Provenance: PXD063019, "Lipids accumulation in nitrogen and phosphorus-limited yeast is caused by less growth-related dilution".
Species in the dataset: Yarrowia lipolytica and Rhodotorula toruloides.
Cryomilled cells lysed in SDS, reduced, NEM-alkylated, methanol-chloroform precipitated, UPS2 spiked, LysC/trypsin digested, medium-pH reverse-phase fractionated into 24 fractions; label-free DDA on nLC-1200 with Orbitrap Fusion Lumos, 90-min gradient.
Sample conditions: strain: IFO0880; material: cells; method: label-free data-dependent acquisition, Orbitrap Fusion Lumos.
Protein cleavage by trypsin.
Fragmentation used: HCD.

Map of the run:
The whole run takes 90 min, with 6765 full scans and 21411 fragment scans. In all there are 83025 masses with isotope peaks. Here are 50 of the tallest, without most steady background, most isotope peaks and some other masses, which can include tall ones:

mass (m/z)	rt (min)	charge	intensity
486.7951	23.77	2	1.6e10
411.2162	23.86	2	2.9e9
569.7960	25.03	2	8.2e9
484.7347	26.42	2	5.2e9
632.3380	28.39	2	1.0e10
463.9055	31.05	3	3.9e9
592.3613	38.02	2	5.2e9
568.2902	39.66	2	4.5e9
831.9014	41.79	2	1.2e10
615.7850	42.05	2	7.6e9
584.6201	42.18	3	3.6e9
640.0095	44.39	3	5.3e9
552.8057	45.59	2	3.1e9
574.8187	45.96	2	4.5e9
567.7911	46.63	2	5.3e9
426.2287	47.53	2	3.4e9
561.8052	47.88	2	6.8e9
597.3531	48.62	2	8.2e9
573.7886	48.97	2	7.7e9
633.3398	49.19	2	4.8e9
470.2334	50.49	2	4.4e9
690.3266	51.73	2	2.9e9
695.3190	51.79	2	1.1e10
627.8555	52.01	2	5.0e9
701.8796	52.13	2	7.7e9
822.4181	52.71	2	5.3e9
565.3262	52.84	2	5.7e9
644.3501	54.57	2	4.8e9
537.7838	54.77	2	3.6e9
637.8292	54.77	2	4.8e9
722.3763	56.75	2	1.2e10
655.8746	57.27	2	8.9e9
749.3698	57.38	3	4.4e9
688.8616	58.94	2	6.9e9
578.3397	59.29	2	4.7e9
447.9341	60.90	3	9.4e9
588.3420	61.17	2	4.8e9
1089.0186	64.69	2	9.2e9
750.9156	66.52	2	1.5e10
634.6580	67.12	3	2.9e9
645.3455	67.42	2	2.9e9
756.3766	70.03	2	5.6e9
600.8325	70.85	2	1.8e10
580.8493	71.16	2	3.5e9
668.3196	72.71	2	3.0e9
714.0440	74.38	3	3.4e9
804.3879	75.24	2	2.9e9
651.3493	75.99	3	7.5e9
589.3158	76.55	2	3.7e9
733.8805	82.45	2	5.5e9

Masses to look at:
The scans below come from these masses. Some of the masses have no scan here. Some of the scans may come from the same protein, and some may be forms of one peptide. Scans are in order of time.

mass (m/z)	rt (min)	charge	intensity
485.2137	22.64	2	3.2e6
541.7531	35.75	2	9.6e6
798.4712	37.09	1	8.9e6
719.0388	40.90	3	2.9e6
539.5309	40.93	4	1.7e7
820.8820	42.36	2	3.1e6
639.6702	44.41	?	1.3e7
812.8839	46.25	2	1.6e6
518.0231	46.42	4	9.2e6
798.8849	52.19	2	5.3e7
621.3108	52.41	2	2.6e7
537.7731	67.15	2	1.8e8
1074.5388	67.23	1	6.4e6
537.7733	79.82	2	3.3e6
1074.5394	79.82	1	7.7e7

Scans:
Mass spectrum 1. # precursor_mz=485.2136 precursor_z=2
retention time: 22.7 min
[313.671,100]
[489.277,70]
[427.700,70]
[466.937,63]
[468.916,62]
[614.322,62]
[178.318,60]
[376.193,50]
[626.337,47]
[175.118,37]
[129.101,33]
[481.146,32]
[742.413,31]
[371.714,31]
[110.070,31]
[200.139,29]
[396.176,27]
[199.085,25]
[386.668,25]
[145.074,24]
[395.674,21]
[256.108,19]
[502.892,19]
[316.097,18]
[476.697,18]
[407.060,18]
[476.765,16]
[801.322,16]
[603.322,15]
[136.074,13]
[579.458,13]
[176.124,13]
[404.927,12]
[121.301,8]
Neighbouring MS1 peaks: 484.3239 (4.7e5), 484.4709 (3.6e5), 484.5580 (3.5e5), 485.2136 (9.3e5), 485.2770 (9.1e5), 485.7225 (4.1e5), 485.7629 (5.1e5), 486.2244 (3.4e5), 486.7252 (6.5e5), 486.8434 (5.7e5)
Assignments:
y5²⁺	313.671
y4	489.277
y6²⁺	427.700
y3	376.193
y5	626.337
y1	175.118
b3	481.146
imm H	110.070
a2	316.097
parent-NH3²⁺	476.697
Rank 1: DC[Nethylmaleimide]HLSNR
Confidence: probable
From: BY PROTMAP: gi|472584877|gb|EMS22452.1| dTDP-4-dehydrorhamnose reductase [Rhodosporidium toruloides NP11] gi|647400988|emb|CDR46904.1| RHTO0S13e03136g1_1 [Rhodosporidium toruloides] (FGENESH: predicted gene_18.22, A0A0K3CSJ7)

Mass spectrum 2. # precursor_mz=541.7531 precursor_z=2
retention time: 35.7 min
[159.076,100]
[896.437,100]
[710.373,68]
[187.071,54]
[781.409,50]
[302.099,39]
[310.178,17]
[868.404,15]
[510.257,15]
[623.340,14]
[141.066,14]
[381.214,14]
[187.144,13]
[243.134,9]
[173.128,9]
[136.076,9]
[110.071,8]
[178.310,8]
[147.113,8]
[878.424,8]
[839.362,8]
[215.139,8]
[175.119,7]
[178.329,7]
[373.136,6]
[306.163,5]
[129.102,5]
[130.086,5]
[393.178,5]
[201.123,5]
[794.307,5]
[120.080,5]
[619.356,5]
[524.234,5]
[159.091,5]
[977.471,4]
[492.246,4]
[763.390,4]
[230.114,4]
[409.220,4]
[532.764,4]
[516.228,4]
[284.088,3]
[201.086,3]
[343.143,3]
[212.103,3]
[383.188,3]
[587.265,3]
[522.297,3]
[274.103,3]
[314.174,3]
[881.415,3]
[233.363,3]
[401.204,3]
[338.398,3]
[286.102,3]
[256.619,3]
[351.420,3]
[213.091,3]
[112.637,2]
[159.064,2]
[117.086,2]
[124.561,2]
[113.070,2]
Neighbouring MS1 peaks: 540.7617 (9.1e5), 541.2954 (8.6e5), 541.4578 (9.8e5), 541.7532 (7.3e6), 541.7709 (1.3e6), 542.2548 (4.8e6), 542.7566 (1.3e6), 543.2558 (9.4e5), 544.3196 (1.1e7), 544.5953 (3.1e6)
Assignments:
a2	159.076
y8	896.437
y6	710.373
b2	187.071
y7	781.409
b3	302.099
y2	310.178
y4	510.257
y5	623.340
y3	381.214
int. LE	243.134
int. SL-CO	173.128
imm Y	136.076
y1	147.113
y8-H2O	878.424
int. LE-CO	215.139
b4	373.136
y1-H2O	129.102
y1-NH3	130.086
int. SL	201.123
y4-H2O	492.246
b3-H2O	284.088
int. EA	201.086
a3	274.103
int. LEA	314.174
int. ASLE	401.204
Rank 1: N[Deamidated]ADASLEAYK
Confidence: secure
From: BY PROTMAP: gi|472584330|gb|EMS21924.1| protein of 14-3-3 protein family [Rhodosporidium toruloides NP11] gi|647395337|emb|CDR36665.1| RHTO0S02e05248g1_1 [Rhodosporidium toruloides] (FGENESH: predicted gene_8.327, A0A0K3CN55)

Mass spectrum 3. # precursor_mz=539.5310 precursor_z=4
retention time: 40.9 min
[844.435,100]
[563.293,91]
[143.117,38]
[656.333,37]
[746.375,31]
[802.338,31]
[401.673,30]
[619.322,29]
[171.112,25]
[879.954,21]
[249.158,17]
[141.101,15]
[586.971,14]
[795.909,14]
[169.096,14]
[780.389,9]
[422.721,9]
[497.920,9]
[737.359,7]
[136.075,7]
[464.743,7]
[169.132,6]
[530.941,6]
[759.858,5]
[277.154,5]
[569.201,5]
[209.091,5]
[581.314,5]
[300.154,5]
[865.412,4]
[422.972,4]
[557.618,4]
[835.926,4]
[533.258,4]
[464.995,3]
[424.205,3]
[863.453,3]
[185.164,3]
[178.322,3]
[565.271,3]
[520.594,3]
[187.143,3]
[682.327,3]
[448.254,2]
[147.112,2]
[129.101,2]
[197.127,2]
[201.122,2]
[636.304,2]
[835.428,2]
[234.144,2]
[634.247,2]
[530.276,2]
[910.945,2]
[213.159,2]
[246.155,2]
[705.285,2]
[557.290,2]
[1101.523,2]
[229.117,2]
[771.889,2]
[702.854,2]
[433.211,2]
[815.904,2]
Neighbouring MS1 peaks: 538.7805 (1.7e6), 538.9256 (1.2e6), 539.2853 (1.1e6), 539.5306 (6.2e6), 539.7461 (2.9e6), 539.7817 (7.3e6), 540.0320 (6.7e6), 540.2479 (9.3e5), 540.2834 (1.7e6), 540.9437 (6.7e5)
Assignments:
y14²⁺	844.435
y14³⁺	563.293
a2	143.117
y12²⁺	746.375
y16³⁺	619.322
b2	171.112
y15²⁺	879.954
int. PA-CO	141.101
y15³⁺	586.971
y13²⁺	795.909
int. PA	169.096
y12³⁺	497.920
y16⁴⁺	464.743
int. PV-CO	169.132
y13³⁺	530.941
y9²⁺	581.314
b3	300.154
y14-NH3²⁺	835.926
y16⁴⁺ isotope	464.995
y1	147.112
y1-H2O	129.101
int. PV	197.127
int. VE-CO	201.122
y14-H2O²⁺	835.428
int. VE	229.117
y11²⁺	702.854
Rank 1: AVEPAPVSNEGPRRSFWQK
Confidence: probable
From: BY PROTMAP: gi|472587049|gb|EMS24548.1| MFS transporter, siderochrome-iron transporter [Rhodosporidium toruloides NP11] gi|647394766|emb|CDR36000.1| RHTO0S01e11980g1_1 [Rhodosporidium toruloides] (FGENESH: predicted gene_2.369, A0A0K3C6P7)

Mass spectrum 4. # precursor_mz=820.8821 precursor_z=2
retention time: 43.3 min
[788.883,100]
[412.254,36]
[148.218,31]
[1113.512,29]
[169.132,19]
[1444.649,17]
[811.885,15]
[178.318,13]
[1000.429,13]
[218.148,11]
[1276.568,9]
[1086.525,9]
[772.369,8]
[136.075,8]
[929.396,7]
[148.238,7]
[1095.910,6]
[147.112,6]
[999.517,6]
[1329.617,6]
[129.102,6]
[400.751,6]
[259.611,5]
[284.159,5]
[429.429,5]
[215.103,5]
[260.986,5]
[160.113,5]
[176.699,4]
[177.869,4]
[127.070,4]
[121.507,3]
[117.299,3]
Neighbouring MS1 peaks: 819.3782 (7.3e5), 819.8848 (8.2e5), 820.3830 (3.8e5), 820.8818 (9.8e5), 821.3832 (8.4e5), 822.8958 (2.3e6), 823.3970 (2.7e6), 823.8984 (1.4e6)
Assignments:
parent-CH4SO²⁺	788.883
b10	1113.512
parent-H2O²⁺	811.885
b9	1000.429
y2	218.148
b11	1276.568
imm Y	136.075
b8	929.396
y1	147.112
y1-H2O	129.102
Rank 1: [Acetyl]-SAEQDRAEAIYM[Oxidation]AK
Confidence: probable
From: BY PROTMAP: gi|472584330|gb|EMS21924.1| protein of 14-3-3 protein family [Rhodosporidium toruloides NP11] gi|647395337|emb|CDR36665.1| RHTO0S02e05248g1_1 [Rhodosporidium toruloides] (FGENESH: predicted gene_8.327, A0A0K3CN55)

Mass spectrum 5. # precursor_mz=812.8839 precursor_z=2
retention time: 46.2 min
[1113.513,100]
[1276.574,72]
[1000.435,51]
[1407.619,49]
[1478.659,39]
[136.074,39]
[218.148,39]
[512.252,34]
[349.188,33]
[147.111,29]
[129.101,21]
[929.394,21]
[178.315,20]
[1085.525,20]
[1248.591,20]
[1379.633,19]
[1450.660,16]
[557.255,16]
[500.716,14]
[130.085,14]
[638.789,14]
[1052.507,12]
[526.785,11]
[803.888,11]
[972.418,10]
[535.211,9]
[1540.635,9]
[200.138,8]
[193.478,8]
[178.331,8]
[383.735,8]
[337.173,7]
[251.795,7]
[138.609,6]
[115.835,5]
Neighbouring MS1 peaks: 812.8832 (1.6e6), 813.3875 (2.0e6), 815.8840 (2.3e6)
Relative to scan 4, this peptide measures about 16.00 Da lighter. The peaks in common include scan 4's b8, b9, b10, b11, y1 and y2.
Assignments:
b10	1113.513
b11	1276.574
b9	1000.435
b12	1407.619
b13	1478.659
imm Y	136.074
y2	218.148
y4	512.252
y3	349.188
y1	147.111
y1-H2O	129.101
b8	929.394
a10	1085.525
a13	1450.660
b10²⁺	557.255
b9²⁺	500.716
y1-NH3	130.085
b11²⁺	638.789
y9²⁺	526.785
parent-H2O²⁺	803.888
y2-H2O	200.138
Rank 1: [Acetyl]-SAEQDRAEAIYMAK
Confidence: secure
From: BY PROTMAP: gi|472584330|gb|EMS21924.1| protein of 14-3-3 protein family [Rhodosporidium toruloides NP11] gi|647395337|emb|CDR36665.1| RHTO0S02e05248g1_1 [Rhodosporidium toruloides] (FGENESH: predicted gene_8.327, A0A0K3CN55)

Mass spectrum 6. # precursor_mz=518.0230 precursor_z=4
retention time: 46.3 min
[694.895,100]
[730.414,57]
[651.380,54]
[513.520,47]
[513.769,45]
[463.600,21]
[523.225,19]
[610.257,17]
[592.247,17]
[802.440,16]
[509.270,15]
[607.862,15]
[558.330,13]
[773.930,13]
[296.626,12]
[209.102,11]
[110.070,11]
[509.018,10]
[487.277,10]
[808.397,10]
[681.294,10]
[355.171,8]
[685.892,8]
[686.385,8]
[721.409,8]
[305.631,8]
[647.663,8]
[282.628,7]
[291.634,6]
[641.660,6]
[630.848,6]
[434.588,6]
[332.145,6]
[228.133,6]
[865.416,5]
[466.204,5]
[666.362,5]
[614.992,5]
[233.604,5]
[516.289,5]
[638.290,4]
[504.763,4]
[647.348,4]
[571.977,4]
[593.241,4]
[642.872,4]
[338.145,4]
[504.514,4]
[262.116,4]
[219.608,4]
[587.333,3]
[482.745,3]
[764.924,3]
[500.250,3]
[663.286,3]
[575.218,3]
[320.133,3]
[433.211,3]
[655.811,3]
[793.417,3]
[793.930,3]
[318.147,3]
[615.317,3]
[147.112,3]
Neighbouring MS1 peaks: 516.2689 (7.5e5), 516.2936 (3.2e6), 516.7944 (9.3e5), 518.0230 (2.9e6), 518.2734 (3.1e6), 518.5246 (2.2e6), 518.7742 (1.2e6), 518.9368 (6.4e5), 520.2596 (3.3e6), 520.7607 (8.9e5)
Assignments:
y12²⁺	694.895
y13²⁺	730.414
y11²⁺	651.380
parent-H2O⁴⁺	513.520
parent-NH3⁴⁺	513.769
y12³⁺	463.600
b5	523.225
b6	610.257
b6-H2O	592.247
y15²⁺	802.440
y10²⁺	607.862
y9²⁺	558.330
y14²⁺	773.930
b6-H2O²⁺	296.626
b2	209.102
imm H	110.070
y13³⁺	487.277
b7	681.294
y12-H2O²⁺	685.892
y12-NH3²⁺	686.385
y13-H2O²⁺	721.409
b6²⁺	305.631
b18³⁺	641.660
y11³⁺	434.588
b7-H2O²⁺	332.145
b4	466.204
b4²⁺	233.604
y14³⁺	516.289
y11-NH3²⁺	642.872
b3	338.145
b5²⁺	262.116
y14-H2O²⁺	764.924
b7-H2O	663.286
b3-H2O	320.133
b13²⁺	655.811
y15-NH3²⁺	793.930
y1	147.112
Rank 1: HAEQGSASSVARELERITK
Confidence: secure
From: BY PROTMAP: gi|342319576|gb|EGU11523.1| 60S ribosomal protein L3 [Rhodotorula glutinis ATCC 204091] (FGENESH: predicted gene_6.36, A0A0K3CE84)

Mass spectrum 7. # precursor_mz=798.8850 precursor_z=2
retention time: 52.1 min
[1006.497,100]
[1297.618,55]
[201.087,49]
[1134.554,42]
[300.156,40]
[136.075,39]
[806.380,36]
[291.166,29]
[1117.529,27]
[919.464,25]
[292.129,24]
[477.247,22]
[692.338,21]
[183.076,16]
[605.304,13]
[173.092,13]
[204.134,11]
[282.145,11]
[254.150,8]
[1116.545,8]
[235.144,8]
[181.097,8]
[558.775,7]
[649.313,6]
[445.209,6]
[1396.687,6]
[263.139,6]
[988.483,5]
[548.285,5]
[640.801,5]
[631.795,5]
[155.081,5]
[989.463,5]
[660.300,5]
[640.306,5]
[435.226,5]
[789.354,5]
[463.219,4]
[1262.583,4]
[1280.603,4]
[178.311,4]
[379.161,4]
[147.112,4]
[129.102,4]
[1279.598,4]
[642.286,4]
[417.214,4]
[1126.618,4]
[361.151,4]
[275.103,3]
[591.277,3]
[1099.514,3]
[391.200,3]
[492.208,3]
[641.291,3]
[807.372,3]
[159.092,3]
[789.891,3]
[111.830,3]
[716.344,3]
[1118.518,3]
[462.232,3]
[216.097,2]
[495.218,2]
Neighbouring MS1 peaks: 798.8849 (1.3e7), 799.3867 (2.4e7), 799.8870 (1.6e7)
Assignments:
y10	1006.497
y12	1297.618
b2	201.087
y11	1134.554
b3	300.156
imm Y	136.075
y8	806.380
y3	291.166
y11-NH3	1117.529
y9	919.464
int. YQ	292.129
y4	477.247
y7	692.338
b2-H2O	183.076
y6	605.304
a2	173.092
y2	204.134
b3-H2O	282.145
y11-H2O	1116.545
int. VY-CO	235.144
y11-H2O²⁺	558.775
y12²⁺	649.313
b4-H2O	445.209
y13	1396.687
int. VY	263.139
y10-H2O	988.483
y5	548.285
y12-NH3²⁺	640.801
y10-NH3	989.463
b6-H2O	660.300
y12-H2O²⁺	640.306
a4	435.226
y8-NH3	789.354
b4	463.219
y12-H2O isotope	1280.603
int. YQS	379.161
y1	147.112
y1-H2O	129.102
y12-H2O	1279.598
int. YQS-H2O	361.151
b5	591.277
int. VYQ	391.200
imm W	159.092
int. AVYQ	462.232
int. QS	216.097
Rank 1: EAVYQSLNSGAWSGK
Confidence: secure
From: Uncharacterized protein (AAT19DRAFT_10948, A0A2S9ZYJ2)

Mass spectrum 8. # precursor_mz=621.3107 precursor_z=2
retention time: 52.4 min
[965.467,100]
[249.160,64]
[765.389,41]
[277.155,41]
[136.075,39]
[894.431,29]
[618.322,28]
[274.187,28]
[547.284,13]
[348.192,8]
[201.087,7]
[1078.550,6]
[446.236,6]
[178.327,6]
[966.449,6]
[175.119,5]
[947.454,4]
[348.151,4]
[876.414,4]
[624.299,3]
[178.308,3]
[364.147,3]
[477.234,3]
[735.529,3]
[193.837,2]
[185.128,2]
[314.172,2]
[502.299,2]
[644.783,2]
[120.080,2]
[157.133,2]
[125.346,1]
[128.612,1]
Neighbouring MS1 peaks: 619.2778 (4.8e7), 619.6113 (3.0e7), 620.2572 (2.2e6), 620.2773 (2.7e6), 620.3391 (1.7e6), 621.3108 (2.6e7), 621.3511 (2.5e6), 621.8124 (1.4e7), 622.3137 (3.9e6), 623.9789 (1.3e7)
Assignments:
y9	965.467
a2	249.160
y7	765.389
b2	277.155
imm Y	136.075
y8	894.431
y6	618.322
y2	274.187
y5	547.284
b3	348.192
int. AE	201.087
y10	1078.550
y4	446.236
y1	175.119
y9-H2O	947.454
y8-H2O	876.414
b5	624.299
b4	477.234
int. LA	185.128
int. LAE	314.172
imm F	120.080
int. LA-CO	157.133
Rank 1: YLAEFATGDVR
Confidence: secure
From: BY PROTMAP: gi|472584330|gb|EMS21924.1| protein of 14-3-3 protein family [Rhodosporidium toruloides NP11] gi|647395337|emb|CDR36665.1| RHTO0S02e05248g1_1 [Rhodosporidium toruloides] (FGENESH: predicted gene_8.327, A0A0K3CN55)

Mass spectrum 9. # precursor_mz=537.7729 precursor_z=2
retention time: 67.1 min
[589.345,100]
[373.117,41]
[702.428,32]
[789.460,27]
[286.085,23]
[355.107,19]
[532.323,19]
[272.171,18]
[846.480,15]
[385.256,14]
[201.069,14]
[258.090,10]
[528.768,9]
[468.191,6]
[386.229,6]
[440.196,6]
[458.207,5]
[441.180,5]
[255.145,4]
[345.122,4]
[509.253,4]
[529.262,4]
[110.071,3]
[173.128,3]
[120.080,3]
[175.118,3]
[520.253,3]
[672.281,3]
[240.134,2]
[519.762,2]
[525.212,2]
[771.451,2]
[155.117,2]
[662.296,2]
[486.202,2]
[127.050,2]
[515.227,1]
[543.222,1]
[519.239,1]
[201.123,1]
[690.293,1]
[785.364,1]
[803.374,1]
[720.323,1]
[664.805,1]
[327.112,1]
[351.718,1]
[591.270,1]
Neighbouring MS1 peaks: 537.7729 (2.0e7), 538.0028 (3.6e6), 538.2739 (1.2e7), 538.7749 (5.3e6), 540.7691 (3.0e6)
Assignments:
y5	589.345
b3	373.117
y6	702.428
y7	789.460
b2	286.085
b3-H2O	355.107
y4	532.323
y2	272.171
y8	846.480
y3	385.256
a1	201.069
a2	258.090
parent-H2O²⁺	528.768
b4-H2O	468.191
y7-H2O²⁺	386.229
a4	458.207
y2-NH3	255.145
a3	345.122
parent-NH3²⁺	529.262
int. SL-CO	173.128
imm F	120.080
y1	175.118
b6-H2O	672.281
b5-H2O	525.212
y7-H2O	771.451
a6	662.296
b4	486.202
a5	515.227
b5	543.222
int. SL	201.123
b6	690.293
b7-H2O	785.364
b7	803.374
y6²⁺	351.718
Rank 1: C[Nethylmaleimide]GSLGFLPR
Confidence: secure
From: BY PROTMAP: gi|342319576|gb|EGU11523.1| 60S ribosomal protein L3 [Rhodotorula glutinis ATCC 204091] (FGENESH: predicted gene_6.36, A0A0K3CE84)

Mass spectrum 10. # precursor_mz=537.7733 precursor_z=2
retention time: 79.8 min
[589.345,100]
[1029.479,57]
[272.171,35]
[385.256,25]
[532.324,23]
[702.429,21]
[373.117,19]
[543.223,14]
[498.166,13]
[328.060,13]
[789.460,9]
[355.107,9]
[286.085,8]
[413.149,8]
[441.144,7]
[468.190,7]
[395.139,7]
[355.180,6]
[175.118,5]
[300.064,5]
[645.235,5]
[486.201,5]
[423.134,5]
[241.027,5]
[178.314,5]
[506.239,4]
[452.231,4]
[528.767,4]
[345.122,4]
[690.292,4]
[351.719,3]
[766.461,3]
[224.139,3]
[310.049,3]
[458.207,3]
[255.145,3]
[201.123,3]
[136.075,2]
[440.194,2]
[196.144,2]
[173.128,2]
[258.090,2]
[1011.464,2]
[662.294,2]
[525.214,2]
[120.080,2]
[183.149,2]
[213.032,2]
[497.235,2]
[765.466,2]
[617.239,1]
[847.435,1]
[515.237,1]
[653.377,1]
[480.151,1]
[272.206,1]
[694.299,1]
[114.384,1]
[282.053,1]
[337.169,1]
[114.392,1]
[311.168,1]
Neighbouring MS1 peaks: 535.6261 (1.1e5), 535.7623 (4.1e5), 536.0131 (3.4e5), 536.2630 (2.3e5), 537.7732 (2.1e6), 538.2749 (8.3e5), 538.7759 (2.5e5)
The same precursor as scan 9, but 13 min later. The peaks in common include that scan's y1, y2, y3, y4, y5, y6, y6²⁺ and y7.
Assignments:
y5	589.345
y2	272.171
y3	385.256
y4	532.324
y6	702.429
b3	373.117
b5	543.223
y7	789.460
b3-H2O	355.107
b2	286.085
b4-H2O	468.190
y1	175.118
b4	486.201
parent-H2O²⁺	528.767
a3	345.122
b6	690.292
y6²⁺	351.719
a4	458.207
y2-NH3	255.145
int. SL	201.123
int. SL-CO	173.128
a2	258.090
a6	662.294
b5-H2O	525.214
imm F	120.080
Rank 1: C[Nethylmaleimide]GSLGFLPR
Confidence: secure
From: BY PROTMAP: gi|342319576|gb|EGU11523.1| 60S ribosomal protein L3 [Rhodotorula glutinis ATCC 204091] (FGENESH: predicted gene_6.36, A0A0K3CE84)

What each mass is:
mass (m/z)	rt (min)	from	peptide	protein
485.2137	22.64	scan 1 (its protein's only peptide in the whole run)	DC[Nethylmaleimide]HLSNR	BY PROTMAP: gi|472584877|gb|EMS22452.1| dTDP-4-dehydrorhamnose reductase [Rhodosporidium toruloides NP11] gi|647400988|emb|CDR46904.1| RHTO0S13e03136g1_1 [Rhodosporidium toruloides] (A0A0K3CSJ7) (rests on one peptide)
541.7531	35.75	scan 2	N[Deamidated]ADASLEAYK	BY PROTMAP: gi|472584330|gb|EMS21924.1| protein of 14-3-3 protein family [Rhodosporidium toruloides NP11] gi|647395337|emb|CDR36665.1| RHTO0S02e05248g1_1 [Rhodosporidium toruloides] (A0A0K3CN55)
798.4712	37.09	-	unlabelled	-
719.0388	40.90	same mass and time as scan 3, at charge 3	AVEPAPVSNEGPRRSFWQK	BY PROTMAP: gi|472587049|gb|EMS24548.1| MFS transporter, siderochrome-iron transporter [Rhodosporidium toruloides NP11] gi|647394766|emb|CDR36000.1| RHTO0S01e11980g1_1 [Rhodosporidium toruloides] (A0A0K3C6P7)
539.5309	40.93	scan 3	AVEPAPVSNEGPRRSFWQK	BY PROTMAP: gi|472587049|gb|EMS24548.1| MFS transporter, siderochrome-iron transporter [Rhodosporidium toruloides NP11] gi|647394766|emb|CDR36000.1| RHTO0S01e11980g1_1 [Rhodosporidium toruloides] (A0A0K3C6P7)
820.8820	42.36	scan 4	[Acetyl]-SAEQDRAEAIYM[Oxidation]AK	BY PROTMAP: gi|472584330|gb|EMS21924.1| protein of 14-3-3 protein family [Rhodosporidium toruloides NP11] gi|647395337|emb|CDR36665.1| RHTO0S02e05248g1_1 [Rhodosporidium toruloides] (A0A0K3CN55)
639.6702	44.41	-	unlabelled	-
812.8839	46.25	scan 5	[Acetyl]-SAEQDRAEAIYMAK	BY PROTMAP: gi|472584330|gb|EMS21924.1| protein of 14-3-3 protein family [Rhodosporidium toruloides NP11] gi|647395337|emb|CDR36665.1| RHTO0S02e05248g1_1 [Rhodosporidium toruloides] (A0A0K3CN55)
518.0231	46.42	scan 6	HAEQGSASSVARELERITK	BY PROTMAP: gi|342319576|gb|EGU11523.1| 60S ribosomal protein L3 [Rhodotorula glutinis ATCC 204091] (A0A0K3CE84)
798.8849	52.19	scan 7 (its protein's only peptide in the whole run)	EAVYQSLNSGAWSGK	Uncharacterized protein (A0A2S9ZYJ2) (rests on one peptide)
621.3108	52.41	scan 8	YLAEFATGDVR	BY PROTMAP: gi|472584330|gb|EMS21924.1| protein of 14-3-3 protein family [Rhodosporidium toruloides NP11] gi|647395337|emb|CDR36665.1| RHTO0S02e05248g1_1 [Rhodosporidium toruloides] (A0A0K3CN55)
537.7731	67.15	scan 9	C[Nethylmaleimide]GSLGFLPR	BY PROTMAP: gi|342319576|gb|EGU11523.1| 60S ribosomal protein L3 [Rhodotorula glutinis ATCC 204091] (A0A0K3CE84)
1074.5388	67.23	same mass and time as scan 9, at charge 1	C[Nethylmaleimide]GSLGFLPR	BY PROTMAP: gi|342319576|gb|EGU11523.1| 60S ribosomal protein L3 [Rhodotorula glutinis ATCC 204091] (A0A0K3CE84)
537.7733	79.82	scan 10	C[Nethylmaleimide]GSLGFLPR	BY PROTMAP: gi|342319576|gb|EGU11523.1| 60S ribosomal protein L3 [Rhodotorula glutinis ATCC 204091] (A0A0K3CE84)
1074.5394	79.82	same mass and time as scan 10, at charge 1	C[Nethylmaleimide]GSLGFLPR	BY PROTMAP: gi|342319576|gb|EGU11523.1| 60S ribosomal protein L3 [Rhodotorula glutinis ATCC 204091] (A0A0K3CE84)

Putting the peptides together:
- Scans 2, 4, 5 and 8: 3 peptides of BY PROTMAP: gi|472584330|gb|EMS21924.1| protein of 14-3-3 protein family [Rhodosporidium toruloides NP11] gi|647395337|emb|CDR36665.1| RHTO0S02e05248g1_1 [Rhodosporidium toruloides] (FGENESH: predicted gene_8.327, A0A0K3CN55). These scans cover residues 2-15, 134-144 and 147-156 of its 233 residues.
- Scans 6, 9 and 10: 2 peptides of BY PROTMAP: gi|342319576|gb|EGU11523.1| 60S ribosomal protein L3 [Rhodotorula glutinis ATCC 204091] (FGENESH: predicted gene_6.36, A0A0K3CE84). These scans cover residues 60-68 and 186-204 of its 439 residues.